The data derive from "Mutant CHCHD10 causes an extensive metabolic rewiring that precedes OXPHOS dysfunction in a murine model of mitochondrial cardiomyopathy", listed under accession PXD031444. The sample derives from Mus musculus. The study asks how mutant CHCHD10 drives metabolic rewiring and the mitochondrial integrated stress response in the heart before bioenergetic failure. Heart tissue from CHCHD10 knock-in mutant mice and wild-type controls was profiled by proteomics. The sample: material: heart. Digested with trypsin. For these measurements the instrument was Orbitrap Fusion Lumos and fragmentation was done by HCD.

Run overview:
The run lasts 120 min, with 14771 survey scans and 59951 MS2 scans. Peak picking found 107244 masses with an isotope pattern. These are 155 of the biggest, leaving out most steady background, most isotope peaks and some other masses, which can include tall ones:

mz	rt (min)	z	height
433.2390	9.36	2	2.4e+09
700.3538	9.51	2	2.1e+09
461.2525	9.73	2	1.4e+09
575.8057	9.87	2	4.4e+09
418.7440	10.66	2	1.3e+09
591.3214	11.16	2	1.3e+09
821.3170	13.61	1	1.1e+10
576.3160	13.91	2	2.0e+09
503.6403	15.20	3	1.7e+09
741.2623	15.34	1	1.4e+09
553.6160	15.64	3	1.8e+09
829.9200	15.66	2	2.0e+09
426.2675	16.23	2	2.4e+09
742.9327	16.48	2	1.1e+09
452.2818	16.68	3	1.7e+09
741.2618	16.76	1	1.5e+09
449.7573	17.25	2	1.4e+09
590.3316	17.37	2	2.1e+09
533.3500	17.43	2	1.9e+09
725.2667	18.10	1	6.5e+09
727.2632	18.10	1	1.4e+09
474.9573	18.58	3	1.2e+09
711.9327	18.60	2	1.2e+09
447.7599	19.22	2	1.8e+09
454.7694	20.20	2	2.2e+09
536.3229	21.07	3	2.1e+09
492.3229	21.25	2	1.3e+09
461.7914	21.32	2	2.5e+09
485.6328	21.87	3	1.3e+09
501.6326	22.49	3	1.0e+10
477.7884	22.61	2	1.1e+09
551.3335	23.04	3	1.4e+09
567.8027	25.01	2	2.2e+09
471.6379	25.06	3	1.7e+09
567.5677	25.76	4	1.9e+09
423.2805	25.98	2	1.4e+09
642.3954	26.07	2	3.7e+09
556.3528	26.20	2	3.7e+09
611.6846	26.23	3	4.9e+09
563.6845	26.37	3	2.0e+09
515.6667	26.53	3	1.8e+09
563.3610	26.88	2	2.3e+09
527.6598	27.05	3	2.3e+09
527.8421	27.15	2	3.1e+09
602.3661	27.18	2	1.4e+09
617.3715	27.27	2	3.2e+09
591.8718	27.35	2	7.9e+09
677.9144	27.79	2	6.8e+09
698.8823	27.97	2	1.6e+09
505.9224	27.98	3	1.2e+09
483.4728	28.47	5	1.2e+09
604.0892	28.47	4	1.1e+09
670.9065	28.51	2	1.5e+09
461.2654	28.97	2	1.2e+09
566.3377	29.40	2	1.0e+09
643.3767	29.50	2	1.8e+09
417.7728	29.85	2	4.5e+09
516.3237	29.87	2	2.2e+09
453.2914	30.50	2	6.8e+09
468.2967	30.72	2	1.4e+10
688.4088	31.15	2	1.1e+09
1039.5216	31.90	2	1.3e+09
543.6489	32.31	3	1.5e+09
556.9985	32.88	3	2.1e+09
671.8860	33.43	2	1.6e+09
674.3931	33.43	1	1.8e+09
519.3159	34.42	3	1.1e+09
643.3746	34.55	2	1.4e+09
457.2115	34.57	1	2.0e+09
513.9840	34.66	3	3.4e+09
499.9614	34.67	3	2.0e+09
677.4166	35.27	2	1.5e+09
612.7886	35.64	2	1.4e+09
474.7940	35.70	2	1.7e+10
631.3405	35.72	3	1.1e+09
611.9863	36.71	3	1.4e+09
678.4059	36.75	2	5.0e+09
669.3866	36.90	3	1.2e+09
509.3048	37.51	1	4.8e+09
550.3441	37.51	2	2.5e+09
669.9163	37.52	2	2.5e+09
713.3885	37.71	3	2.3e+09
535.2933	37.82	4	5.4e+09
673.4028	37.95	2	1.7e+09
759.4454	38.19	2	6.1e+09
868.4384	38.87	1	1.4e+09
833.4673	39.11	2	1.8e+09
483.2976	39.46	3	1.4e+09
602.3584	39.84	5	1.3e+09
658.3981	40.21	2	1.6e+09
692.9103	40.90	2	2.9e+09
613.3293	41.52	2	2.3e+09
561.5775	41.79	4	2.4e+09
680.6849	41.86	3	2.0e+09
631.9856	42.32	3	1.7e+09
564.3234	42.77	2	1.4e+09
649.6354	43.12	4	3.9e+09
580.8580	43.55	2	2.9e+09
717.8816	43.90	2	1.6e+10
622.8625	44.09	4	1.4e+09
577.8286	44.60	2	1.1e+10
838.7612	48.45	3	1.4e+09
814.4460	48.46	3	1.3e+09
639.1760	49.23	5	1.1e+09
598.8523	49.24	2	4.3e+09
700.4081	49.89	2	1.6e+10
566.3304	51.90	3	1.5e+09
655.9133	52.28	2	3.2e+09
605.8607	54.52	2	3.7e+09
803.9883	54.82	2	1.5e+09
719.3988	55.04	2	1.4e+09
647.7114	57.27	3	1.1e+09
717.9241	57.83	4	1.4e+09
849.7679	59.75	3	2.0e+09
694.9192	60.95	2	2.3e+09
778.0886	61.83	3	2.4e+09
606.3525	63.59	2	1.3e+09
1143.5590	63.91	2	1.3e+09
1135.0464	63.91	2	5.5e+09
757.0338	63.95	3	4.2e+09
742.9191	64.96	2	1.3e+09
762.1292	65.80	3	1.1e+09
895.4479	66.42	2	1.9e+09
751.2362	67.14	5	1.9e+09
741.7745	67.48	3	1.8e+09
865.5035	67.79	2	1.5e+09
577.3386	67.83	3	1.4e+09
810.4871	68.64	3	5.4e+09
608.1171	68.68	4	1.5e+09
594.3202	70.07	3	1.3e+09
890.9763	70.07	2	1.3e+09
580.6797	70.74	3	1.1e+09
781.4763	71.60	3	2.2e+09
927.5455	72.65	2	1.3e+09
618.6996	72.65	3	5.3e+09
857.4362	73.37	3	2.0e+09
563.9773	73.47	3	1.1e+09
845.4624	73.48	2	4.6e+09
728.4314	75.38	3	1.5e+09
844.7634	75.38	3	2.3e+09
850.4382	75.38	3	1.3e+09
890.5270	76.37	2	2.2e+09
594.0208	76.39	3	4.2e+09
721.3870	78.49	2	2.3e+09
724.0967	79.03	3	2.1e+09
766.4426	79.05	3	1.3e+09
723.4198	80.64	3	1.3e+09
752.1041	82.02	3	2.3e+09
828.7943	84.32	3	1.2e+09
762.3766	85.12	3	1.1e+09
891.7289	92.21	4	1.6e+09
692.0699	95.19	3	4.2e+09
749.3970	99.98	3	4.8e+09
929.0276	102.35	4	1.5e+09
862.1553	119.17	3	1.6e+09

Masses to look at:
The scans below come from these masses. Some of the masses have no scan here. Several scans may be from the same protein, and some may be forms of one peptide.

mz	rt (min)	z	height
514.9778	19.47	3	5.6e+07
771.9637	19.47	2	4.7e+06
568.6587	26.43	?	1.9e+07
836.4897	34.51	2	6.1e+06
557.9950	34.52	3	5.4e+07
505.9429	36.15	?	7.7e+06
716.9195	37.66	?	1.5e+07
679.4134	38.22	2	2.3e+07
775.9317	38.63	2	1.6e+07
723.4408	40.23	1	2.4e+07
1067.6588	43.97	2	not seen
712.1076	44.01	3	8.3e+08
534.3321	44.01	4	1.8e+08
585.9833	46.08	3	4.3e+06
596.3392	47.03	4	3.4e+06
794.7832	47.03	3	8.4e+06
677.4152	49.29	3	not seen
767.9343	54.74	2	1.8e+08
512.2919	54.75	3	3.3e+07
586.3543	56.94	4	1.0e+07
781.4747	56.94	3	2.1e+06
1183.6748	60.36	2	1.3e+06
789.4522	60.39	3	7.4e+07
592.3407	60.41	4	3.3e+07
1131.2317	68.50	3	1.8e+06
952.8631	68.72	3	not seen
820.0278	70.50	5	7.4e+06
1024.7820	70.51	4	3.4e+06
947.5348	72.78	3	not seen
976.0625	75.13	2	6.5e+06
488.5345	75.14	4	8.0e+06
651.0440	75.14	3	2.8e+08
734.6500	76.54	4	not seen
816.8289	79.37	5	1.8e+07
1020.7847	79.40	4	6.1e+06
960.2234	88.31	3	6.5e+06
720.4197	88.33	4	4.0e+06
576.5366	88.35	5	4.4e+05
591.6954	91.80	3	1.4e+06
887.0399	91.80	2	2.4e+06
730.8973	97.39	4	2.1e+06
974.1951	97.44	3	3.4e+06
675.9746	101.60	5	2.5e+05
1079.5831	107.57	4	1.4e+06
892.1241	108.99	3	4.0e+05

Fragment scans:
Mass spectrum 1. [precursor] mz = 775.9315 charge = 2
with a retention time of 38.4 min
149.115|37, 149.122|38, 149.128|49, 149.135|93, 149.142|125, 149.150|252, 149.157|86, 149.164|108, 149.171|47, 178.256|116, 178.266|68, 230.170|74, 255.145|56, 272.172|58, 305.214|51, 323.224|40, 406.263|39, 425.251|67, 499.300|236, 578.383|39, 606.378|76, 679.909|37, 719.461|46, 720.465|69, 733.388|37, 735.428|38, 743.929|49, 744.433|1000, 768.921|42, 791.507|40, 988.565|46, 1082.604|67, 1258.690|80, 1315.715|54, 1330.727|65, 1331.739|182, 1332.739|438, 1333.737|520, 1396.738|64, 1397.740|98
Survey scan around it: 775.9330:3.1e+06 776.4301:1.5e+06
ID: (+304.21)-TTVLAM(+15.99)DQVPR (90%)
Source protein: NAD(P) transhydrogenase, mitochondrial (Nnt, Q61941)
Peaks accounted for:
- 255.15: y2-NH3
- 272.17: y2
- 305.21: tag ion
- 406.26: b1
- 499.30: y4
- 578.38: a3
- 606.38: b3
- 719.46: b4
- 743.93: p-CH4SO(2+)
- 988.57: b7-CH4SO

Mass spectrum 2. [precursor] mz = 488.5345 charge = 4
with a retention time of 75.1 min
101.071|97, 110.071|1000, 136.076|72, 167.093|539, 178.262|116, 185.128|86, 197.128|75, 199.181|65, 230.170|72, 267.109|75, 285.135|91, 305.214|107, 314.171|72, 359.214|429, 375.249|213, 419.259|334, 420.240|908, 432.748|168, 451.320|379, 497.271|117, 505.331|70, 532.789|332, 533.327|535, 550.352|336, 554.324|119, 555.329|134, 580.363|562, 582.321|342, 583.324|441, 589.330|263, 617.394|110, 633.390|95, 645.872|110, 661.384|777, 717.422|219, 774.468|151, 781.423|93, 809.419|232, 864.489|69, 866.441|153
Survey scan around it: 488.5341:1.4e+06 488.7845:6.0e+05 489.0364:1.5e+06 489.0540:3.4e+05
ID: (+304.21)-DLQILAEFHEK(+304.21) (99%)
Source protein: Serine protease inhibitor A3K (Serpina3k, P07759) (or a close relative)
Peaks accounted for:
- 101.07: immonium Q
- 110.07: immonium H
- 185.13: internal LA
- 267.11: internal HE
- 285.14: internal FH
- 305.21: tag ion
- 314.17: internal LAE
- 359.21: y3(2+)
- 420.24: b1
- 432.75: y4(2+)
- 451.32: y1
- 497.27: y5(2+)
- 505.33: a2
- 532.79: y6(2+)
- 533.33: b2
- 580.36: y2
- 589.33: y7(2+)
- 633.39: a3
- 645.87: y8(2+)
- 661.38: b3
- 717.42: y3
- 774.47: b4
- 864.49: y4

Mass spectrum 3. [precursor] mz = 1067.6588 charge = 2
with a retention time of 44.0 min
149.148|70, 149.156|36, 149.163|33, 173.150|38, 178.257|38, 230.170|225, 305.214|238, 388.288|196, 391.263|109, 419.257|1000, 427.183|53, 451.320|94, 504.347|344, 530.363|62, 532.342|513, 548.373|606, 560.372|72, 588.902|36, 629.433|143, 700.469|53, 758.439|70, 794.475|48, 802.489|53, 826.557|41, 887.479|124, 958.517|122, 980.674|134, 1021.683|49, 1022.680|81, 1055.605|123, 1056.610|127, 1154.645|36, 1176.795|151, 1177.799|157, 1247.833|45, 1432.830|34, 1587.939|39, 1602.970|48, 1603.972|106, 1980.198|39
ID: (+304.21)-NIPEEAPVK(+304.21)PK(+304.21) (99%)
Source protein: NAD(P) transhydrogenase, mitochondrial (Nnt, Q61941)
Peaks accounted for:
- 305.21: tag ion
- 391.26: a1
- 419.26: b1
- 427.18: internal PEEA
- 451.32: y1
- 504.35: a2
- 530.36: y2-H2O
- 532.34: b2
- 548.37: y2
- 588.90: y5(2+)
- 629.43: internal PVK(+304.21)
- 700.47: internal APVK(+304.21)
- 758.44: b4
- 887.48: b5
- 958.52: b6
- 980.67: y3
- 1154.65: b8
- 1176.80: y5
- 1177.80: y5 M+1
- 1247.83: y6
- 1602.97: y9

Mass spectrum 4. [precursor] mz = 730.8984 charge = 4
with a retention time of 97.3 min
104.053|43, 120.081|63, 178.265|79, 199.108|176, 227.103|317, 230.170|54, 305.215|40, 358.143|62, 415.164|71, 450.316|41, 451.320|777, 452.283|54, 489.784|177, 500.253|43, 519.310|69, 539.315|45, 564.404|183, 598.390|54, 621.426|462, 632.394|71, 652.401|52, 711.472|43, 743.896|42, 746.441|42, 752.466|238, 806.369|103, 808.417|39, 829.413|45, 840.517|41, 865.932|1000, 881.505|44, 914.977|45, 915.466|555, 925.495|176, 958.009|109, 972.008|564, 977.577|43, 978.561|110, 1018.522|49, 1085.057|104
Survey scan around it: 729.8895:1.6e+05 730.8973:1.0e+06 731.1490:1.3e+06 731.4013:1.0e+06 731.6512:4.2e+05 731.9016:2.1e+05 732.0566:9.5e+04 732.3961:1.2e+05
ID: (+304.21)-FSIASDYRLEEDVLPEMGIK(+304.21) (99%)
Source protein: Serine protease inhibitor A3K (Serpina3k, P07759) (or a close relative)
Peaks accounted for:
- 104.05: immonium M
- 120.08: immonium F
- 199.11: internal PE-CO
- 227.10: internal PE
- 305.22: tag ion
- 358.14: internal PEM
- 415.16: internal PEMG
- 451.32: y1
- 452.28: b1
- 489.78: y6(2+)
- 539.32: b2
- 564.40: y2
- 621.43: y3
- 652.40: b3
- 743.90: b10(2+)
- 752.47: y4
- 808.42: b11(2+)
- 865.93: b12(2+)
- 881.51: y5
- 915.47: b13(2+)
- 925.50: b6
- 972.01: b14(2+)
- 978.56: y6
- 1085.06: b16(2+)
Probably mixed in: (+304.21)-VDLNSNGFIC(+57.02)DYELHELFK(+304.21) (4+), giving b2 519.31, y2 598.39, b3 632.39, y3 711.47, b4 746.44, y4 840.52, y5 977.58

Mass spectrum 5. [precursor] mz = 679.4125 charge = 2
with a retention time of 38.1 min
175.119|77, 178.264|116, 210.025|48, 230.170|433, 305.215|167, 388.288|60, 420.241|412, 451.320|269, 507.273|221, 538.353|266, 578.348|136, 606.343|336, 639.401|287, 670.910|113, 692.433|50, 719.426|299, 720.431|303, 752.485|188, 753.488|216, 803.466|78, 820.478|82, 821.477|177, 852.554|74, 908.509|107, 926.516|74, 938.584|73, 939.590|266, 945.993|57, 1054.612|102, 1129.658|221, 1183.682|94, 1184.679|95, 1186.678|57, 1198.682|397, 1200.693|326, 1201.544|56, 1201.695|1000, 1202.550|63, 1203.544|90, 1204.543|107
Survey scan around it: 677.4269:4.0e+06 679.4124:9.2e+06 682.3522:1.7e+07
ID: (+304.21)-DSVLTSK(+304.21) (99%)
Source protein: DnaJ homolog subfamily C member 8 (Dnajc8, Q6NZB0) (or a close relative)
Peaks accounted for:
- 305.22: tag ion
- 420.24: b1
- 451.32: y1
- 507.27: b2
- 538.35: y2
- 578.35: a3
- 606.34: b3
- 639.40: y3
- 719.43: b4
- 752.49: y4
- 820.48: b5
- 938.58: y6

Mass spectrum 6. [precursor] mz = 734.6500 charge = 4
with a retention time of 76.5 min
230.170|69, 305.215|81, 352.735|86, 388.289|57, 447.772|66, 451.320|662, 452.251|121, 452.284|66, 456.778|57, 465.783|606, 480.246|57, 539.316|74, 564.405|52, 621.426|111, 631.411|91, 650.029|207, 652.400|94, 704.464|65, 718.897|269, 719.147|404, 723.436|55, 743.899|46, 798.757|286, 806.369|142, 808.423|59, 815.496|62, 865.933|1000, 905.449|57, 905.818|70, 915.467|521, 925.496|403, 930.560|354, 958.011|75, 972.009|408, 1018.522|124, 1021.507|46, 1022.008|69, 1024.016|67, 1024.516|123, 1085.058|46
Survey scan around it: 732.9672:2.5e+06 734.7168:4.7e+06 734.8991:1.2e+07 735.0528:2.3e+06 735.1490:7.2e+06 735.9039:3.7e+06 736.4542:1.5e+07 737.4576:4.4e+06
ID: (+304.21)-FSIASNYRLEEDVLPEM(+15.99)GIK(+304.21) (90%)
Source protein: Serine protease inhibitor A3K (Serpina3k, P07759)
Peaks accounted for:
- 305.22: tag ion
- 451.32: y1
- 452.28: b1
- 539.32: b2
- 564.41: y2
- 621.43: y3
- 652.40: b3
- 704.46: y4-CH4SO
- 723.44: b4
- 930.56: y6-CH4SO

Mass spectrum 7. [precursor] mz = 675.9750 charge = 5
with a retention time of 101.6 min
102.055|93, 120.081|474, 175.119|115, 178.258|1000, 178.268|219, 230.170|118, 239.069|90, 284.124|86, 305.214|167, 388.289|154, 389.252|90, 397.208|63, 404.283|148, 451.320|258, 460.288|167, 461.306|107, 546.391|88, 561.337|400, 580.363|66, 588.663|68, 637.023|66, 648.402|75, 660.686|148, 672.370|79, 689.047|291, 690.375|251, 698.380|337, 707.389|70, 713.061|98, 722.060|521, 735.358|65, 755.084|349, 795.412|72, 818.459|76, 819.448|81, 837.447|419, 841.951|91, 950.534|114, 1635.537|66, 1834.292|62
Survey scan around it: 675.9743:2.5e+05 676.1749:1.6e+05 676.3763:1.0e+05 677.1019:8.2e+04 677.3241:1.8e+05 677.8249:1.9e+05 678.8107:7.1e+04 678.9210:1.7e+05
ID: no reliable match

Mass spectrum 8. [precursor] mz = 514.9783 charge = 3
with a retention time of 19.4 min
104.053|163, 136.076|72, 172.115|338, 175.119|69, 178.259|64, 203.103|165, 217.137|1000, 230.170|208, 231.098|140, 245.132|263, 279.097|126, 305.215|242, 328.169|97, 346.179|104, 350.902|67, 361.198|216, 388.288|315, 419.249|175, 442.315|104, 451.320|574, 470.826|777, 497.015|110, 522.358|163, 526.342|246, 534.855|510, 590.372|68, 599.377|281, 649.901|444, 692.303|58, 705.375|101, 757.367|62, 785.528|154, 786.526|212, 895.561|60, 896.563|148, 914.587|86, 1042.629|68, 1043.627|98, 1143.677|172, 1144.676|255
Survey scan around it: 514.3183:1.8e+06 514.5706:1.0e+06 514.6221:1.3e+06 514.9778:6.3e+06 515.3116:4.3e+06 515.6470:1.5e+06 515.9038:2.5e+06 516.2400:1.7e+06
ID: MLTEQGK(+304.21)K(+304.21) (99%)
Source protein: NAD(P) transhydrogenase, mitochondrial (Nnt, Q61941)
Peaks accounted for:
- 104.05: immonium M
- 203.10: internal TE-CO
- 217.14: a2
- 231.10: internal TE
- 245.13: b2
- 305.22: tag ion
- 328.17: b3-H2O
- 346.18: b3
- 442.32: y2(2+)
- 451.32: y1
- 470.83: y3(2+)
- 526.34: y4-NH3(2+)
- 534.86: y4(2+)
- 590.37: y5-H2O(2+)
- 599.38: y5(2+)
- 649.90: y6(2+)

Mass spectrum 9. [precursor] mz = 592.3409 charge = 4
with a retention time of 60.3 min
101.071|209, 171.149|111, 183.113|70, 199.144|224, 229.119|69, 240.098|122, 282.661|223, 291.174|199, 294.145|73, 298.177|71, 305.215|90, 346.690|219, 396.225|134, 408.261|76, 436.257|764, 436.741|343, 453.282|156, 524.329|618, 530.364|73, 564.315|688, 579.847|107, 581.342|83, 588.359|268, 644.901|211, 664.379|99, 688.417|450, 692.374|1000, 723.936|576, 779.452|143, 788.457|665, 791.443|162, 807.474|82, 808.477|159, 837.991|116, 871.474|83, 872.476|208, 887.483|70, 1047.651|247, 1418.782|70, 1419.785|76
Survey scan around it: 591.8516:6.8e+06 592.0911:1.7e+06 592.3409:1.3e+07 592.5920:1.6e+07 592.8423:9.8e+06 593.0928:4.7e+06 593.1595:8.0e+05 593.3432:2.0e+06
ID: (+304.21)-MQQVEASLQPETLRK(+304.21) (99%)
Source protein: Serine protease inhibitor A3K (Serpina3k, P07759) (or a close relative)
Peaks accounted for:
- 101.07: immonium Q
- 229.12: internal VE
- 305.22: tag ion
- 408.26: a1
- 436.26: b1
- 524.33: y6(2+)
- 564.32: b2
- 579.85: y7-NH3(2+)
- 588.36: y7(2+)
- 644.90: y8(2+)
- 664.38: a3
- 688.42: y9(2+)
- 692.37: b3
- 723.94: y10(2+)
- 779.45: y11-H2O(2+)
- 788.46: y11(2+)
- 791.44: b4
- 837.99: y12(2+)
- 1047.65: y6

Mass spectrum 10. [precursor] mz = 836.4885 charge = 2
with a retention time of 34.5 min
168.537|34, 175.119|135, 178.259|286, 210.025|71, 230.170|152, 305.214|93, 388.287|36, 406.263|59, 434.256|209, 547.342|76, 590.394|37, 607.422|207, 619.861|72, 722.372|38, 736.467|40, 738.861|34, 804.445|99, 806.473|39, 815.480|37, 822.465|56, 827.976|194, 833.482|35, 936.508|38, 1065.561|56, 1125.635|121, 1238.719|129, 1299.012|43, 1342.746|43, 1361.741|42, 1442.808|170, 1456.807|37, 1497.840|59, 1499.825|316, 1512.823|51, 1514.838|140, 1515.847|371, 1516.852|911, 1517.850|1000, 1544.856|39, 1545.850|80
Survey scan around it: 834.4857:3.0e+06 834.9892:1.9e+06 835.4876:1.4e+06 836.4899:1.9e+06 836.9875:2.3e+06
ID: (+304.21)-EIFQNEK(+304.21)R (99%)
Source protein: NAD(P) transhydrogenase, mitochondrial (Nnt, Q61941)
Peaks accounted for:
- 175.12: y1
- 305.21: tag ion
- 406.26: a1
- 434.26: b1
- 547.34: b2
- 590.39: y2-NH3
- 607.42: y2
- 619.86: y7(2+)
- 736.47: y3
- 804.45: b4-H2O
- 822.47: b4
- 827.98: p-NH3(2+)
- 833.48: y4-NH3
- 936.51: b5
- 1065.56: b6
- 1125.64: y6
- 1238.72: y7
- 1497.84: b7

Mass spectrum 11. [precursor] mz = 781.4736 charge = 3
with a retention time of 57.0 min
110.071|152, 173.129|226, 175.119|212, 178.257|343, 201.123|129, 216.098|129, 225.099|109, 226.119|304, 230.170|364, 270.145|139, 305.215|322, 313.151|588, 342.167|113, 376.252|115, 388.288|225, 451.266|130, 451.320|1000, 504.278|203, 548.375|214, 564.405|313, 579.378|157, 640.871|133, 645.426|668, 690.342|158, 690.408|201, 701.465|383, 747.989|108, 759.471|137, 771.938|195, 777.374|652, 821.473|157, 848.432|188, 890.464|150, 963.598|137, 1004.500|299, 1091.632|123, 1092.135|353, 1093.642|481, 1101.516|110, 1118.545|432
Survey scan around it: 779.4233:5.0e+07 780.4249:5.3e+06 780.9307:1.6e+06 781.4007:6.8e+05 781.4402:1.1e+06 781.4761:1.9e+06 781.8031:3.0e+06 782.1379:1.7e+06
ID: (+304.21)-AEVEDK(+304.21)VYVHLK(+304.21) (90%)
Source protein: Ceruloplasmin (Cp, Q61147)
Peaks accounted for:
- 110.07: immonium H
- 305.22: tag ion
- 376.25: b1
- 451.32: y1
- 564.41: y2
- 640.87: b6(2+)
- 690.41: b7(2+)
- 701.47: y3
- 747.99: y7(2+)
- 771.94: b8(2+)
- 821.47: b9(2+)
- 848.43: b5
- 963.60: y5

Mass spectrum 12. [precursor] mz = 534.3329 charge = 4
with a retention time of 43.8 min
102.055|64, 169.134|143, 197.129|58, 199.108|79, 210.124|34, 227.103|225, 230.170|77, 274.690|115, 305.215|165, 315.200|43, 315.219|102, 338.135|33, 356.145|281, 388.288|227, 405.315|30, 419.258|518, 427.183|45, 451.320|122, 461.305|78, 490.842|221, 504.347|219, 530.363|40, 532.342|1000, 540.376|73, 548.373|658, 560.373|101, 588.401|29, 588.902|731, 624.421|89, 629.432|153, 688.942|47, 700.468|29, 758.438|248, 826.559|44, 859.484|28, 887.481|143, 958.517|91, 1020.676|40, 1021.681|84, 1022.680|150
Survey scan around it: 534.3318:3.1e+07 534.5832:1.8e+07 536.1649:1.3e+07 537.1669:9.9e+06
Same neutral mass as scan 3, in a different charge state and at about the same time. Shared peaks include that scan's b1, b2, b4, b5, b6, y1, y2 and y5(2+).
ID: (+304.21)-NIPEEAPVK(+304.21)PK(+304.21) (99%)
Source protein: NAD(P) transhydrogenase, mitochondrial (Nnt, Q61941)
Peaks accounted for:
- 102.06: immonium E
- 169.13: internal PV-CO
- 197.13: internal PV
- 199.11: internal PE-CO
- 227.10: internal PE
- 274.69: y2(2+)
- 305.22: tag ion
- 338.14: internal PEE-H2O
- 356.15: internal PEE
- 419.26: b1
- 427.18: internal PEEA
- 451.32: y1
- 490.84: y3(2+)
- 504.35: a2
- 530.36: y2-H2O
- 532.34: b2
- 540.38: y4(2+)
- 548.37: y2
- 588.90: y5(2+)
- 624.42: y6(2+)
- 629.43: internal PVK(+304.21)
- 688.94: y7(2+)
- 700.47: internal APVK(+304.21)
- 758.44: b4
- 859.48: a5
- 887.48: b5
- 958.52: b6

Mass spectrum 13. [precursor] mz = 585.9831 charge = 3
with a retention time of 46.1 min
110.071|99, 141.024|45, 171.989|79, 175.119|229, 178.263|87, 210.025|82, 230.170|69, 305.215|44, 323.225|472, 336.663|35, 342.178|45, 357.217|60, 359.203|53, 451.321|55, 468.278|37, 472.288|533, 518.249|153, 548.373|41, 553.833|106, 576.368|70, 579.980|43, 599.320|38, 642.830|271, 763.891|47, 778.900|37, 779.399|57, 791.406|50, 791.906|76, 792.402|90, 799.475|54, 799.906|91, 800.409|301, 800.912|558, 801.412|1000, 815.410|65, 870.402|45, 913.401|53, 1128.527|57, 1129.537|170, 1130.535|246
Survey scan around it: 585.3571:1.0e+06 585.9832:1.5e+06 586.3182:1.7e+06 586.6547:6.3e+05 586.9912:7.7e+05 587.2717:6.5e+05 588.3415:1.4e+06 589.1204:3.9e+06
ID: (+304.21)-GITHIGYTDLPSR plus a sodium ion in place of a proton (+21.982 Da), site not determined (40%) / other (60%)
Source protein: NAD(P) transhydrogenase, mitochondrial (Nnt, Q61941), if the peptide is right
Peaks accounted for:
- 110.07: immonium H
- 175.12: y1
- 305.22: tag ion
- 342.18: y3-NH3
- 357.22: b4(2+)
- 359.20: y3
- 472.29: y4
- 548.37: a3
- 576.37: b3
- 579.98: p-H2O(3+)
- 642.83: b9(2+)
- 791.41: b12(2+)
- 791.91: b12(2+) M+1
- 792.40: b12(2+) M+2
- 913.40: y8-NH3

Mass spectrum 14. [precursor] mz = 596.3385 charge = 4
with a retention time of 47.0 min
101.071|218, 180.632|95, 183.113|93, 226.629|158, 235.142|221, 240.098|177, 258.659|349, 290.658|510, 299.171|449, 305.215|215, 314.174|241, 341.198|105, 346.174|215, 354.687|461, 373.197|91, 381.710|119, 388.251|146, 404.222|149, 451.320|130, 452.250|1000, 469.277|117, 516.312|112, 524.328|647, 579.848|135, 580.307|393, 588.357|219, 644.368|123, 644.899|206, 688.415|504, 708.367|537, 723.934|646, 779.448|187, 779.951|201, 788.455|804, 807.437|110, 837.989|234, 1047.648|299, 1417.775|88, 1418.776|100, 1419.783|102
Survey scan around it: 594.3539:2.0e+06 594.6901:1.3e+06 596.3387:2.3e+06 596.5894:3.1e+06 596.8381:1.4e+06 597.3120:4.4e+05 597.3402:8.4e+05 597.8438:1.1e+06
Against scan 9, the neutral mass is about 15.99 Da heavier. The peaks in common include scan 9's y6, y6(2+), y7(2+), y8(2+), y9(2+), y10(2+), y11(2+) and y12(2+). Shifted by that mass: scan 9's b1 to 452.25, b2 to 580.31, b3 to 708.37, b4 to 807.44.
ID: (+304.21)-M(+15.99)QQVEASLQPETLRK(+304.21) (99%)
Source protein: Serine protease inhibitor A3K (Serpina3k, P07759) (or a close relative)
Peaks accounted for:
- 101.07: immonium Q
- 305.22: tag ion
- 451.32: y1
- 452.25: b1
- 516.31: b2-CH4SO
- 524.33: y6(2+)
- 579.85: y7-NH3(2+)
- 580.31: b2
- 588.36: y7(2+)
- 644.37: y14(3+)
- 644.90: y8(2+)
- 688.42: y9(2+)
- 708.37: b3
- 723.93: y10(2+)
- 779.45: y11-H2O(2+)
- 779.95: y11-H2O(2+) M+1
- 788.46: y11(2+)
- 807.44: b4
- 837.99: y12(2+)
- 1047.65: y6

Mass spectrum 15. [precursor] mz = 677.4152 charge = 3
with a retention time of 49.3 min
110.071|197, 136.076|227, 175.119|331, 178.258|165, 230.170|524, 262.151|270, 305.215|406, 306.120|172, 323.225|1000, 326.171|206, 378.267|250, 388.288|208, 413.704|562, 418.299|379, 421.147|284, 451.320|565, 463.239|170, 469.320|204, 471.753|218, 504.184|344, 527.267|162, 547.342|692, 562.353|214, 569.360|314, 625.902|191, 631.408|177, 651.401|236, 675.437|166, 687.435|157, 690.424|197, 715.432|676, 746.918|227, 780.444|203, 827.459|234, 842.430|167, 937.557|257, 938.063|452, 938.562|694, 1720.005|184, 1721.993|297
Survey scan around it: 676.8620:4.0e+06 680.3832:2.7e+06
ID: (+304.21)-K(+304.21)TVAELEAEK(+304.21) (99%)
Source protein: NAD(P) transhydrogenase, mitochondrial (Nnt, Q61941)
Peaks accounted for:
- 305.22: tag ion
- 451.32: y1
- 469.32: b3(2+)
- 562.35: y2-H2O
- 569.36: b5(2+)
- 625.90: b6(2+)
- 651.40: y3
- 690.42: b7(2+)
- 780.44: y4

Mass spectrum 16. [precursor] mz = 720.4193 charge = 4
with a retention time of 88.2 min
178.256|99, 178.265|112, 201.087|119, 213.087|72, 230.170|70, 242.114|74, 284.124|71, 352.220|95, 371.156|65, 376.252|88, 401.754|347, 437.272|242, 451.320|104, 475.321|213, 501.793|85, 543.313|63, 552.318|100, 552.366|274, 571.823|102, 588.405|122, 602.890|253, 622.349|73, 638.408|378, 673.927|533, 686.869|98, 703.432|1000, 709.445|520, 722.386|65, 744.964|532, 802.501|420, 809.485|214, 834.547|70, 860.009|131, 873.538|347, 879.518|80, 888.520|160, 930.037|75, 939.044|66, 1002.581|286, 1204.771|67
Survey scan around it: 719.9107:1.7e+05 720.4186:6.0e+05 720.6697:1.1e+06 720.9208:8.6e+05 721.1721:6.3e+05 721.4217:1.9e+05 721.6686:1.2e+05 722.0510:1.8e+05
ID: (+304.21)-AVLDVAETGTEAAAATGVIGGIRK(+304.21) (99%)
Source protein: Serine protease inhibitor A3K (Serpina3k, P07759)
Peaks accounted for:
- 201.09: internal AE
- 376.25: b1
- 451.32: y1
- 475.32: b2
- 552.37: y8(2+)
- 588.41: b3
- 602.89: y9(2+)
- 638.41: y10(2+)
- 673.93: y11(2+)
- 703.43: b4
- 709.45: y12(2+)
- 744.96: y13(2+)
- 802.50: b5
- 809.49: y14(2+)
- 834.55: y5
- 860.01: y15(2+)
- 873.54: b6
- 879.52: y16-H2O(2+)
- 888.52: y16(2+)
- 930.04: y17-H2O(2+)
- 939.04: y17(2+)
- 1002.58: b7
- 1204.77: y9

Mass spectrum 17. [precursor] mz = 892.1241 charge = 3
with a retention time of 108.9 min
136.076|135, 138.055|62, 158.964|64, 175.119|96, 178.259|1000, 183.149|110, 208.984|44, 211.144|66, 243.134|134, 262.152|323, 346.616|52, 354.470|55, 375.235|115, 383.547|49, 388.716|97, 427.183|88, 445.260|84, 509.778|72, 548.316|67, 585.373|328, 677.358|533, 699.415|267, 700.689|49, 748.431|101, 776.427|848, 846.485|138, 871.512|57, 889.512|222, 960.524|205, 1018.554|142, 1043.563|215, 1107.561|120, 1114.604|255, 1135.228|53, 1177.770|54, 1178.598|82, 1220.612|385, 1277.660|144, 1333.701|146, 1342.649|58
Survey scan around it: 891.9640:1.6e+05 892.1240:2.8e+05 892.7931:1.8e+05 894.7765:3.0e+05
ID: (+304.21)-GWEVLESDLYAM(+15.99)NFNPIISR (99%)
Source protein: NAD(P)H dehydrogenase [quinone] 1 (Nqo1, Q64669)
Peaks accounted for:
- 136.08: immonium Y
- 175.12: y1
- 183.15: internal PI-CO
- 211.14: internal PI
- 243.13: internal LE
- 262.15: y2
- 375.24: y3
- 548.32: b2
- 585.37: y5
- 677.36: b3
- 699.42: y6
- 748.43: a4
- 776.43: b4
- 846.49: y7
- 889.51: b5
- 960.52: y8
- 1018.55: b6
- 1043.56: y9-CH4SO
- 1107.56: y9
- 1114.60: y10-CH4SO
- 1178.60: y10
- 1220.61: b8
- 1277.66: y11-CH4SO
- 1333.70: b9

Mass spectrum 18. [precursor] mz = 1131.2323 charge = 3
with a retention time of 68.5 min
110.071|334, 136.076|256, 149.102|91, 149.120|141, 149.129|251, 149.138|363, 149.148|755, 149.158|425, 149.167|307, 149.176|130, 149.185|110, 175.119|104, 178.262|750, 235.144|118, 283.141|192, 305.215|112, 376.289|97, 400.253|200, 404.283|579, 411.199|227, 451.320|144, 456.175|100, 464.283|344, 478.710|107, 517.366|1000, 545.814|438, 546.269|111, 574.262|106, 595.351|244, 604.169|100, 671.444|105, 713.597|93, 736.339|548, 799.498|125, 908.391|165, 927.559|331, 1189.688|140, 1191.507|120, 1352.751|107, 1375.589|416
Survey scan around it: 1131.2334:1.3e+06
ID: (+304.21)-VLPGQQYVYVLHANEPSPGEGDSNC(+57.02)VTR via the M+1 peak (90%)
Source protein: Ceruloplasmin (Cp, Q61147)
Peaks accounted for:
- 110.07: immonium H
- 136.08: immonium Y
- 175.12: y1
- 283.14: internal PGQ
- 305.22: tag ion
- 376.29: a1
- 404.28: b1
- 411.20: internal PGQQ
- 456.18: internal PGEGD
- 517.37: b2
- 574.26: internal PGQQY
- 671.44: b4
- 736.34: y6
- 799.50: b5
- 908.39: y8
- 927.56: b6
- 1189.69: b8
- 1191.51: y11
- 1352.75: b9
- 1375.59: y13

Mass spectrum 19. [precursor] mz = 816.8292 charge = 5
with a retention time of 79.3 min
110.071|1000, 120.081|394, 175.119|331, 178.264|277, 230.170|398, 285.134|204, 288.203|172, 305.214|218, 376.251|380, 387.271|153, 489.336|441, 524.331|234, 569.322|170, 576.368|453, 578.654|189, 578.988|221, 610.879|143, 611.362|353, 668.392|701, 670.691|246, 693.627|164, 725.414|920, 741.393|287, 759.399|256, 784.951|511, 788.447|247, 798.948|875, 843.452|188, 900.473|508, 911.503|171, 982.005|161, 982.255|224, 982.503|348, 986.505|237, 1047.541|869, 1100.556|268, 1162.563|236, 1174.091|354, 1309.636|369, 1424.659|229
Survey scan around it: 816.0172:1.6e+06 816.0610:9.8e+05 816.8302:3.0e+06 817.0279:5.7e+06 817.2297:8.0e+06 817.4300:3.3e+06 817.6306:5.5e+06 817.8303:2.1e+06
ID: (+304.21)-AISPDK(+304.21)DNFHFEVK(+304.21)DDFDFGTMSHVIR (99%)
Source protein: NAD(P) transhydrogenase, mitochondrial (Nnt, Q61941)
Peaks accounted for:
- 110.07: immonium H
- 120.08: immonium F
- 175.12: y1
- 285.13: internal FH
- 288.20: y2
- 305.21: tag ion
- 376.25: b1
- 387.27: y3
- 489.34: b2
- 524.33: y4
- 576.37: b3
- 578.65: b10(3+)
- 578.99: b10(3+) M+1
- 610.88: b6(2+)
- 611.36: y5
- 668.39: b7(2+)
- 670.69: b12(3+)
- 725.41: b8(2+)
- 788.45: b5
- 798.95: b9(2+)
- 843.45: y7
- 900.47: y8
- 986.51: y14(2+)
- 1047.54: y9
- 1100.56: y16(2+)
- 1162.56: y10
- 1174.09: y17(2+)
- 1309.64: y11
- 1424.66: y12

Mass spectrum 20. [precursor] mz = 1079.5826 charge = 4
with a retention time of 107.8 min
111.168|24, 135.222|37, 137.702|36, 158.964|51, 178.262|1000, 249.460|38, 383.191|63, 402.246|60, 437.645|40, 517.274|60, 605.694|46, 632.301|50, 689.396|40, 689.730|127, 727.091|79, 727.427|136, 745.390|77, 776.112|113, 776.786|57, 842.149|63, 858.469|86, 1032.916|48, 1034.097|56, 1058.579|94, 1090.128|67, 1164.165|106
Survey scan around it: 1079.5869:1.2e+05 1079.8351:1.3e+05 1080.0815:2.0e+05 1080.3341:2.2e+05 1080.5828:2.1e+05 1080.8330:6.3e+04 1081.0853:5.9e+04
ID: (+304.21)-QK(+304.21)DVDK(+304.21)EFYLFPTVFDENESLLLDDNIR (90%)
Source protein: Ceruloplasmin (Cp, Q61147)
Peaks accounted for:
- 402.25: y3
- 517.27: y4
- 632.30: y5
- 689.40: b9(3+)
- 727.09: b10(3+)
- 727.43: b10(3+) M+1
- 745.39: y6
- 776.11: b11(3+)
- 842.15: b13(3+)
- 858.47: y7
- 1058.58: y9
- 1090.13: b10(2+)

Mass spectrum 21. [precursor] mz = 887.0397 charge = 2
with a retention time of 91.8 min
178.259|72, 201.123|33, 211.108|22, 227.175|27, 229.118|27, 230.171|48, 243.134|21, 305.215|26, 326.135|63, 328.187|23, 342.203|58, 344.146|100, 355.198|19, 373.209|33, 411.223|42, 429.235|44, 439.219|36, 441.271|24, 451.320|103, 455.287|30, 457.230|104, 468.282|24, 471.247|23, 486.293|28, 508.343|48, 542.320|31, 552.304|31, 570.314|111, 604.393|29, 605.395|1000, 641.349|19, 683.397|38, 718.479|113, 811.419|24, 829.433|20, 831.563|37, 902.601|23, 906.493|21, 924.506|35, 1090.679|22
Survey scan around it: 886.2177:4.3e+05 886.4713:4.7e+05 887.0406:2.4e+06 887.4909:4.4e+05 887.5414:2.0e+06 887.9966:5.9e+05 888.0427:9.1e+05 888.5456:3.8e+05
ID: EVDILISTALIPGK(+304.21) (99%)
Source protein: NAD(P) transhydrogenase, mitochondrial (Nnt, Q61941)
Peaks accounted for:
- 201.12: a2
- 211.11: b2-H2O
- 227.18: internal IL
- 229.12: b2
- 305.22: tag ion
- 326.14: b3-H2O
- 328.19: internal VDI
- 342.20: internal DIL
- 344.15: b3
- 373.21: internal ISTA
- 429.24: a4
- 439.22: b4-H2O
- 441.27: internal VDIL
- 451.32: y1
- 455.29: internal DILI
- 457.23: b4
- 508.34: y2
- 542.32: a5
- 552.30: b5-H2O
- 570.31: b5
- 605.40: y3
- 683.40: b6
- 718.48: y4
- 831.56: y5
- 902.60: y6
- 924.51: b9-H2O
- 1090.68: y8

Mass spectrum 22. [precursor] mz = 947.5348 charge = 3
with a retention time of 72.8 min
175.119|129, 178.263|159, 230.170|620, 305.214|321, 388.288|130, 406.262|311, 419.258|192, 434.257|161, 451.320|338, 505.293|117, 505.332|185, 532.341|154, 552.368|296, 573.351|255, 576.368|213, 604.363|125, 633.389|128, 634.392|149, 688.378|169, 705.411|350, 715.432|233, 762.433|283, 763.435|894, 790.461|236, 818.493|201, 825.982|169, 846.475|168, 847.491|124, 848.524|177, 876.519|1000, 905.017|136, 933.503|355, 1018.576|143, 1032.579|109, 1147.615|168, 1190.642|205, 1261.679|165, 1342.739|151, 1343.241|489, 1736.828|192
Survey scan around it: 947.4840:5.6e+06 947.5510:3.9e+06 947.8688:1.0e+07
ID: (+304.21)-TVAELEAEK(+304.21)AGTVSMYTK(+304.21) (99%)
Source protein: NAD(P) transhydrogenase, mitochondrial (Nnt, Q61941)
Peaks accounted for:
- 305.21: tag ion
- 406.26: b1
- 451.32: y1
- 505.33: b2
- 552.37: y2
- 576.37: b3
- 633.39: internal AEK(+304.21)
- 705.41: b4
- 715.43: y3
- 762.43: internal EAEK(+304.21)
- 790.46: b9(2+)
- 818.49: b5
- 825.98: b10(2+)
- 846.48: y4
- 847.49: y10(2+)
- 905.02: b12(2+)
- 933.50: y5
- 1018.58: b7
- 1032.58: y6
- 1147.62: b8
- 1190.64: y8
- 1261.68: y9

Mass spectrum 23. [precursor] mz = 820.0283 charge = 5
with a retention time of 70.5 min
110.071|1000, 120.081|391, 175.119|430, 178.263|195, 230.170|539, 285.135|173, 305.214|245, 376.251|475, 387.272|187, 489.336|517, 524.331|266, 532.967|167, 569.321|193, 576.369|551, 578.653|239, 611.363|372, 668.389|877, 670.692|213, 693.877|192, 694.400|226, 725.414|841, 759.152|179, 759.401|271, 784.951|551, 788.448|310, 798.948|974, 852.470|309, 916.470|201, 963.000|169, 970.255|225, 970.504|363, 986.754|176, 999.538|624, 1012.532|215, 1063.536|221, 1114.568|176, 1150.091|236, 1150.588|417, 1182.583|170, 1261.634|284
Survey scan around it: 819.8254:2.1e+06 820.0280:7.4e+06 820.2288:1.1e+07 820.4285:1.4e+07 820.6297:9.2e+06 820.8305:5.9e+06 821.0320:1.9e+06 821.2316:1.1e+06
Against scan 19, the neutral mass is about 16.00 Da heavier. Shared peaks include scan 19's b8(2+), b9(2+), b10(3+), b12(3+), y1, y3, y4 and y5. Shifted by that mass: that scan's y8 to 916.47, y9 to 1063.54.
ID: (+304.21)-AISPDK(+304.21)DNFHFEVK(+304.21)DDFDFGTM(+15.99)SHVIR (99%)
Source protein: NAD(P) transhydrogenase, mitochondrial (Nnt, Q61941)
Peaks accounted for:
- 110.07: immonium H
- 120.08: immonium F
- 175.12: y1
- 285.14: internal FH
- 305.21: tag ion
- 376.25: b1
- 387.27: y3
- 489.34: b2
- 524.33: y4
- 576.37: b3
- 578.65: b10(3+)
- 611.36: y5
- 668.39: b7(2+)
- 670.69: b12(3+)
- 694.40: y6-CH4SO
- 725.41: b8(2+)
- 788.45: b5
- 798.95: b9(2+)
- 852.47: y8-CH4SO
- 916.47: y8
- 999.54: y9-CH4SO
- 1063.54: y9
- 1114.57: y10-CH4SO
- 1261.63: y11-CH4SO

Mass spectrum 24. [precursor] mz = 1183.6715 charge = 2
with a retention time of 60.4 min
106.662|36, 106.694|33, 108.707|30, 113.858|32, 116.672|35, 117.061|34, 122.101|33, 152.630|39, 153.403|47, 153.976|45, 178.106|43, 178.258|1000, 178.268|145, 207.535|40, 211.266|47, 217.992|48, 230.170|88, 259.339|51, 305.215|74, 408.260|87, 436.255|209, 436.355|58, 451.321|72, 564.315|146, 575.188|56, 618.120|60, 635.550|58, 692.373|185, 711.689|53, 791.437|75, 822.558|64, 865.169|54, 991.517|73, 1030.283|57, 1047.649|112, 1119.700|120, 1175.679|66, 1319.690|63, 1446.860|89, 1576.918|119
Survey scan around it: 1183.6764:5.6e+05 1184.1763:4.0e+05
The same neutral mass as scan 9, at another charge and at about the same time. Shared peaks include scan 9's b1, b2, b3, b4 and y6.
ID: (+304.21)-MQQVEASLQPETLRK(+304.21) (99%)
Source protein: Serine protease inhibitor A3K (Serpina3k, P07759) (or a close relative)
Peaks accounted for:
- 305.22: tag ion
- 408.26: a1
- 436.26: b1
- 451.32: y1
- 564.32: b2
- 692.37: b3
- 791.44: b4
- 991.52: b6
- 1047.65: y6
- 1319.69: b9
- 1446.86: y10

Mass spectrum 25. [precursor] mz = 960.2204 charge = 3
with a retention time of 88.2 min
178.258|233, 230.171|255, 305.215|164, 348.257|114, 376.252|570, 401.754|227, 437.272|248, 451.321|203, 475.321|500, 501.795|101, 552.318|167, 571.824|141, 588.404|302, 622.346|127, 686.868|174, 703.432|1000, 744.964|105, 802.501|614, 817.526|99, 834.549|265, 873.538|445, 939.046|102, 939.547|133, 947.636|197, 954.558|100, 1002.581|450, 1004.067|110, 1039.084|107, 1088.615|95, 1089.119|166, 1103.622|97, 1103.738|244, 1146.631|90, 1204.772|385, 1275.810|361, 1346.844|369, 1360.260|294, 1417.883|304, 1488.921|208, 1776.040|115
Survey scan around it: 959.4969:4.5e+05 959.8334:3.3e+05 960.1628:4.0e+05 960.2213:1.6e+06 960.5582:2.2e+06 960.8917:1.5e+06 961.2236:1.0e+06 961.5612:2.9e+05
Same neutral mass as scan 16, in a different charge state and at about the same time. Shared peaks include that scan's b5, b6, b7, y1, y5, y9, y13(2+) and y17(2+).
ID: (+304.21)-AVLDVAETGTEAAAATGVIGGIRK(+304.21) (99%)
Source protein: Serine protease inhibitor A3K (Serpina3k, P07759)
Peaks accounted for:
- 305.22: tag ion
- 348.26: a1
- 376.25: b1
- 451.32: y1
- 475.32: b2
- 588.40: b3
- 703.43: b4
- 744.96: y13(2+)
- 802.50: b5
- 817.53: y5-NH3
- 834.55: y5
- 873.54: b6
- 939.05: y17(2+)
- 939.55: y17(2+) M+1
- 947.64: y6
- 1002.58: b7
- 1039.08: y19(2+)
- 1088.62: y20(2+)
- 1089.12: y20(2+) M+1
- 1103.62: b8
- 1204.77: y9
- 1275.81: y10
- 1346.84: y11
- 1417.88: y12
- 1488.92: y13
- 1776.04: y16

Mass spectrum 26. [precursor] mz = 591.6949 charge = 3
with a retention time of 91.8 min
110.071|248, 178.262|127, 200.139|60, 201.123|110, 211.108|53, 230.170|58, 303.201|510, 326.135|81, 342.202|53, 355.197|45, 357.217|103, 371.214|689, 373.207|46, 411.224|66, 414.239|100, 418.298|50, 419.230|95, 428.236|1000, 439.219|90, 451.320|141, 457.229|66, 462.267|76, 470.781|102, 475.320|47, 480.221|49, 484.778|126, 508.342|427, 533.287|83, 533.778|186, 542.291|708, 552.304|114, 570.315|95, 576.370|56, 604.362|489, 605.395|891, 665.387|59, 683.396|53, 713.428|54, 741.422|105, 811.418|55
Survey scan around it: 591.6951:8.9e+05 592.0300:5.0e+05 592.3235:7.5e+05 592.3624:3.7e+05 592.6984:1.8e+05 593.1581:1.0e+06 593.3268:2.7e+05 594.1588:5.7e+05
The same neutral mass as scan 21, in a different charge state and at about the same time. The peaks in common include that scan's b4, b5, b6, y1, y2 and y3.
ID: EVDILISTALIPGK(+304.21) (90%)
Source protein: NAD(P) transhydrogenase, mitochondrial (Nnt, Q61941)
Peaks accounted for:
- 201.12: a2
- 211.11: b2-H2O
- 303.20: y3(2+)
- 326.14: b3-H2O
- 342.20: internal DIL
- 373.21: internal ISTA
- 439.22: b4-H2O
- 451.32: y1
- 457.23: b4
- 508.34: y2
- 552.30: b5-H2O
- 570.32: b5
- 605.40: y3
- 665.39: b6-H2O
- 683.40: b6

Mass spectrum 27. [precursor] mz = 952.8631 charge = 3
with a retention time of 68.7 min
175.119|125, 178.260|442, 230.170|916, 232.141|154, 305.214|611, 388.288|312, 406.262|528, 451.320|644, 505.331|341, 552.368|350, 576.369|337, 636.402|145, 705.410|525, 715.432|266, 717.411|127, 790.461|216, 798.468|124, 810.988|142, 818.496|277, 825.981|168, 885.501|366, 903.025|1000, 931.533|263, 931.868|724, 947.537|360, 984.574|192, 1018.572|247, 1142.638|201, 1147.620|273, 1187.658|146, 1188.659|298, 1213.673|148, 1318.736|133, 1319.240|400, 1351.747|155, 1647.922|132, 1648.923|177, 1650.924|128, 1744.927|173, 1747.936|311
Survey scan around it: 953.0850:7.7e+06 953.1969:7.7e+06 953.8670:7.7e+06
Against scan 22, the neutral mass is about 15.98 Da heavier. Recurring here: that scan's b5, b7, b8, b9(2+), b10(2+), y1, y2 and y3.
ID: (+304.21)-TVAELEAEK(+304.21)AGTVSM(+15.99)YTK(+304.21) (90%)
Source protein: NAD(P) transhydrogenase, mitochondrial (Nnt, Q61941)
Peaks accounted for:
- 305.21: tag ion
- 406.26: b1
- 451.32: y1
- 505.33: b2
- 552.37: y2
- 576.37: b3
- 705.41: b4
- 715.43: y3
- 790.46: b9(2+)
- 798.47: y4-CH4SO
- 818.50: b5
- 825.98: b10(2+)
- 885.50: y5-CH4SO
- 931.53: p-CH4SO(3+)
- 931.87: p-CH4SO(3+) M+1
- 947.54: b6
- 984.57: y6-CH4SO
- 1018.57: b7
- 1142.64: y8-CH4SO
- 1147.62: b8
- 1213.67: y9-CH4SO

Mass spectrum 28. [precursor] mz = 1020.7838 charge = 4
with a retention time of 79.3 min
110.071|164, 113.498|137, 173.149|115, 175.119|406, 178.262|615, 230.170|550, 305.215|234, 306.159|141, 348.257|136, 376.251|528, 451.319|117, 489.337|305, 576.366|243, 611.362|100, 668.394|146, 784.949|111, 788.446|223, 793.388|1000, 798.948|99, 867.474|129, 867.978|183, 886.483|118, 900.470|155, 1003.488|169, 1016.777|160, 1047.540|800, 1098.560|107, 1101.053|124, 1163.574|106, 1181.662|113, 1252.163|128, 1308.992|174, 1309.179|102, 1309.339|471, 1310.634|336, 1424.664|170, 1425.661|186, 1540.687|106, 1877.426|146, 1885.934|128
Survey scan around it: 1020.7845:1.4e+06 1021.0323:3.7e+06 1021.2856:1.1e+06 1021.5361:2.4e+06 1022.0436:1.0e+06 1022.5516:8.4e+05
The same neutral mass as scan 19, at another charge and at about the same time. The peaks in common include scan 19's b5, b7(2+), b9(2+), y1, y5, y8, y9 and y12.
ID: (+304.21)-AISPDK(+304.21)DNFHFEVK(+304.21)DDFDFGTMSHVIR (90%)
Source protein: NAD(P) transhydrogenase, mitochondrial (Nnt, Q61941)
Peaks accounted for:
- 110.07: immonium H
- 175.12: y1
- 305.22: tag ion
- 348.26: a1
- 376.25: b1
- 489.34: b2
- 576.37: b3
- 611.36: y5
- 668.39: b7(2+)
- 788.45: b5
- 798.95: b9(2+)
- 867.47: b10(2+)
- 867.98: b10(2+) M+1
- 900.47: y8
- 1047.54: y9
- 1424.66: y12
- 1425.66: y12 M+1

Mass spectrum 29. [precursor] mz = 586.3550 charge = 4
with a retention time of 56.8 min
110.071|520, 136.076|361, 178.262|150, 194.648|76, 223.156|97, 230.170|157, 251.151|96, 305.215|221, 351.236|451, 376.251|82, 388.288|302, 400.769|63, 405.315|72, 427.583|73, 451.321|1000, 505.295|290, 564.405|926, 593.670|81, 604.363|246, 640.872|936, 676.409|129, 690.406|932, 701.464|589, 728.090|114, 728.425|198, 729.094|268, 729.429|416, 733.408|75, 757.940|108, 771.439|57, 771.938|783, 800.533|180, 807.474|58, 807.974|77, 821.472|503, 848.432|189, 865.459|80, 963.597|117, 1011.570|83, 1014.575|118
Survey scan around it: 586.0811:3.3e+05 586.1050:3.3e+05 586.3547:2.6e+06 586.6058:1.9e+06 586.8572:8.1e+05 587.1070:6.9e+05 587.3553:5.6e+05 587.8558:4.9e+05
Same neutral mass as scan 11, in a different charge state and at about the same time. Shared peaks include scan 11's b6(2+), b7(2+), b8(2+), b9(2+), y1, y2, y3 and y5.
ID: (+304.21)-AEVEDK(+304.21)VYVHLK(+304.21) (99%)
Source protein: Ceruloplasmin (Cp, Q61147)
Peaks accounted for:
- 110.07: immonium H
- 136.08: immonium Y
- 223.16: internal HL-CO
- 251.15: internal HL
- 305.22: tag ion
- 351.24: y3(2+)
- 376.25: b1
- 400.77: y4(2+)
- 451.32: y1
- 505.30: b2
- 564.41: y2
- 593.67: b10(3+)
- 604.36: b3
- 640.87: b6(2+)
- 690.41: b7(2+)
- 701.46: y3
- 733.41: b4
- 771.94: b8(2+)
- 800.53: y4
- 821.47: b9(2+)
- 848.43: b5
- 963.60: y5

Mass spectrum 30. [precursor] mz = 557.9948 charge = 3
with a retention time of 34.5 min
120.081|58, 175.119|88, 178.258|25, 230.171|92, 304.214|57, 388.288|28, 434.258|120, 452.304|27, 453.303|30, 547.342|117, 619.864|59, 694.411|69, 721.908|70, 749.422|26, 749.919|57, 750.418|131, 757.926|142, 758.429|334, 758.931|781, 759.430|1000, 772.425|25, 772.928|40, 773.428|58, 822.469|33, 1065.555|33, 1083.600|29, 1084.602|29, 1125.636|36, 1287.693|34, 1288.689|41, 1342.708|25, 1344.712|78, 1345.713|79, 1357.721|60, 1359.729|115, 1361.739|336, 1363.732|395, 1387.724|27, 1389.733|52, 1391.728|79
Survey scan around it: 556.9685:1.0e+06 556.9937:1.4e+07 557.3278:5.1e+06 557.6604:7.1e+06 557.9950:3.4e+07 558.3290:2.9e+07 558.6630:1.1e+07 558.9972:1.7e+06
Same neutral mass as scan 10, in a different charge state and at about the same time. Recurring here: that scan's b1, b2, b4, b6, y1, y6 and y7(2+).
ID: (+304.21)-EIFQNEK(+304.21)R (90%)
Source protein: NAD(P) transhydrogenase, mitochondrial (Nnt, Q61941)
Peaks accounted for:
- 120.08: immonium F
- 175.12: y1
- 304.21: y2(2+)
- 434.26: b1
- 547.34: b2
- 619.86: y7(2+)
- 694.41: b3
- 822.47: b4
- 1065.56: b6
- 1125.64: y6

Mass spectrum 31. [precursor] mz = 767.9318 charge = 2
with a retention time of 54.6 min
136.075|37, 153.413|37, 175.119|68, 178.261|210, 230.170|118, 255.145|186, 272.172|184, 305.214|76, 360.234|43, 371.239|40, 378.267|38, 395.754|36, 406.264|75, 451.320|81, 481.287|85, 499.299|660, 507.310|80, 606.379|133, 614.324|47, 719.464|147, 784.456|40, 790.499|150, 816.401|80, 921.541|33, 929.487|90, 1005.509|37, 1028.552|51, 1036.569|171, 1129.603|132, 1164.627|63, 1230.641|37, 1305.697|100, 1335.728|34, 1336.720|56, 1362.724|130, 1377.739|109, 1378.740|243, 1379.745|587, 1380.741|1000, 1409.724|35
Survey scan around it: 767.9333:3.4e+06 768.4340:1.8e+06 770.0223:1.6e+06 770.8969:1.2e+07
Relative to scan 1, the neutral mass is about 16.00 Da lighter. Recurring here: that scan's b1, b3, b4, y2 and y4.
ID: (+304.21)-TTVLAMDQVPR (99%)
Source protein: NAD(P) transhydrogenase, mitochondrial (Nnt, Q61941)
Peaks accounted for:
- 175.12: y1
- 255.15: y2-NH3
- 272.17: y2
- 305.21: tag ion
- 371.24: y3
- 378.27: a1
- 406.26: b1
- 481.29: y4-H2O
- 499.30: y4
- 507.31: b2
- 606.38: b3
- 614.32: y5
- 719.46: b4
- 790.50: b5
- 816.40: y7
- 921.54: b6
- 929.49: y8
- 1028.55: y9
- 1036.57: b7
- 1129.60: y10
- 1164.63: b8

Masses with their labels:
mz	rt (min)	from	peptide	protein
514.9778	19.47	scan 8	MLTEQGK(+304.21)K(+304.21)	Nnt
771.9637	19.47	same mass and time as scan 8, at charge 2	MLTEQGK(+304.21)K(+304.21)	Nnt
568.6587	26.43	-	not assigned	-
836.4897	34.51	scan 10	(+304.21)-EIFQNEK(+304.21)R	Nnt
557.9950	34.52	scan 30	(+304.21)-EIFQNEK(+304.21)R	Nnt
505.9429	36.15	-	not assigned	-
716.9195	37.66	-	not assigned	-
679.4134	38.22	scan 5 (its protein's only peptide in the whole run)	(+304.21)-DSVLTSK(+304.21)	Dnajc8 (or a close relative) (rests on one peptide)
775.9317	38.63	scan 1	(+304.21)-TTVLAM(+15.99)DQVPR	Nnt
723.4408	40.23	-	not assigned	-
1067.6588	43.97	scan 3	(+304.21)-NIPEEAPVK(+304.21)PK(+304.21)	Nnt
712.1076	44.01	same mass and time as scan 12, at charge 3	(+304.21)-NIPEEAPVK(+304.21)PK(+304.21)	Nnt
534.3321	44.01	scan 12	(+304.21)-NIPEEAPVK(+304.21)PK(+304.21)	Nnt
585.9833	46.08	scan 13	(+304.21)-GITHIGYTDLPSR with a sodium ion in place of a proton (+21.982 Da) (unlocalised) (only a guess)	Nnt, if the peptide is right
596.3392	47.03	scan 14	(+304.21)-M(+15.99)QQVEASLQPETLRK(+304.21)	Serpina3k (or a close relative)
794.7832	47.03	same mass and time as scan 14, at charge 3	(+304.21)-M(+15.99)QQVEASLQPETLRK(+304.21)	Serpina3k (or a close relative)
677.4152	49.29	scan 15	(+304.21)-K(+304.21)TVAELEAEK(+304.21)	Nnt
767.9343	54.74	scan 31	(+304.21)-TTVLAMDQVPR	Nnt
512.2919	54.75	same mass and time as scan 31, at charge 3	(+304.21)-TTVLAMDQVPR	Nnt
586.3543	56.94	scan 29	(+304.21)-AEVEDK(+304.21)VYVHLK(+304.21)	Cp
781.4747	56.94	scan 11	(+304.21)-AEVEDK(+304.21)VYVHLK(+304.21)	Cp
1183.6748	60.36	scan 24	(+304.21)-MQQVEASLQPETLRK(+304.21)	Serpina3k (or a close relative)
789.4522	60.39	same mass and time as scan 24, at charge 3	(+304.21)-MQQVEASLQPETLRK(+304.21)	Serpina3k (or a close relative)
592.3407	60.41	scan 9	(+304.21)-MQQVEASLQPETLRK(+304.21)	Serpina3k (or a close relative)
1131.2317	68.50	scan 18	(+304.21)-VLPGQQYVYVLHANEPSPGEGDSNC(+57.02)VTR via the M+1 peak	Cp
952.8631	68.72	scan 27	(+304.21)-TVAELEAEK(+304.21)AGTVSM(+15.99)YTK(+304.21)	Nnt
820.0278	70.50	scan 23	(+304.21)-AISPDK(+304.21)DNFHFEVK(+304.21)DDFDFGTM(+15.99)SHVIR	Nnt
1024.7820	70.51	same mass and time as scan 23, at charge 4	(+304.21)-AISPDK(+304.21)DNFHFEVK(+304.21)DDFDFGTM(+15.99)SHVIR	Nnt
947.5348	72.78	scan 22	(+304.21)-TVAELEAEK(+304.21)AGTVSMYTK(+304.21)	Nnt
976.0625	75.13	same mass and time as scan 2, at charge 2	(+304.21)-DLQILAEFHEK(+304.21)	Serpina3k (or a close relative)
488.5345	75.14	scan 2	(+304.21)-DLQILAEFHEK(+304.21)	Serpina3k (or a close relative)
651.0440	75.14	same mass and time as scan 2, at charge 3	(+304.21)-DLQILAEFHEK(+304.21)	Serpina3k (or a close relative)
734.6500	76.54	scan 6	(+304.21)-FSIASNYRLEEDVLPEM(+15.99)GIK(+304.21)	Serpina3k
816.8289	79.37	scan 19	(+304.21)-AISPDK(+304.21)DNFHFEVK(+304.21)DDFDFGTMSHVIR	Nnt
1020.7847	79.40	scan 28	(+304.21)-AISPDK(+304.21)DNFHFEVK(+304.21)DDFDFGTMSHVIR	Nnt
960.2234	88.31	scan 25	(+304.21)-AVLDVAETGTEAAAATGVIGGIRK(+304.21)	Serpina3k
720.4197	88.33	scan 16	(+304.21)-AVLDVAETGTEAAAATGVIGGIRK(+304.21)	Serpina3k
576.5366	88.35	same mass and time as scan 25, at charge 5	(+304.21)-AVLDVAETGTEAAAATGVIGGIRK(+304.21)	Serpina3k
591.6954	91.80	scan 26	EVDILISTALIPGK(+304.21)	Nnt
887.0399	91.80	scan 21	EVDILISTALIPGK(+304.21)	Nnt
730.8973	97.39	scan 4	(+304.21)-FSIASDYRLEEDVLPEMGIK(+304.21)	Serpina3k (or a close relative)
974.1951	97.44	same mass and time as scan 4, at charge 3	(+304.21)-FSIASDYRLEEDVLPEMGIK(+304.21)	Serpina3k (or a close relative)
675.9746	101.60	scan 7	not assigned	-
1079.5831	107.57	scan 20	(+304.21)-QK(+304.21)DVDK(+304.21)EFYLFPTVFDENESLLLDDNIR	Cp
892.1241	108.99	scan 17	(+304.21)-GWEVLESDLYAM(+15.99)NFNPIISR	Nqo1

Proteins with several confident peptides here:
- Scans 1, 3, 8, 10, 12, 15, 19, 21, 22, 23, 26, 27, 28, 30 and 31: 8 peptides of NAD(P) transhydrogenase, mitochondrial (Nnt, Q61941). These scans cover residues 64-71, 172-182, 310-323, 398-424, 443-471 and 950-957 of its 1086 residues. Scan 13 may belong here too.
- Scans 2, 4, 6, 9, 14, 16, 24 and 25: 5 peptides of Serine protease inhibitor A3K (Serpina3k, P07759). These scans cover residues 145-155, 283-297, 315-334 and 361-384 of its 418 residues. 3 of the peptides could also come from a close relative.
- Scans 11, 18, 20 and 29: 3 peptides of Ceruloplasmin (Cp, Q61147). These scans cover residues 99-110, 149-176 and 566-593 of its 1061 residues.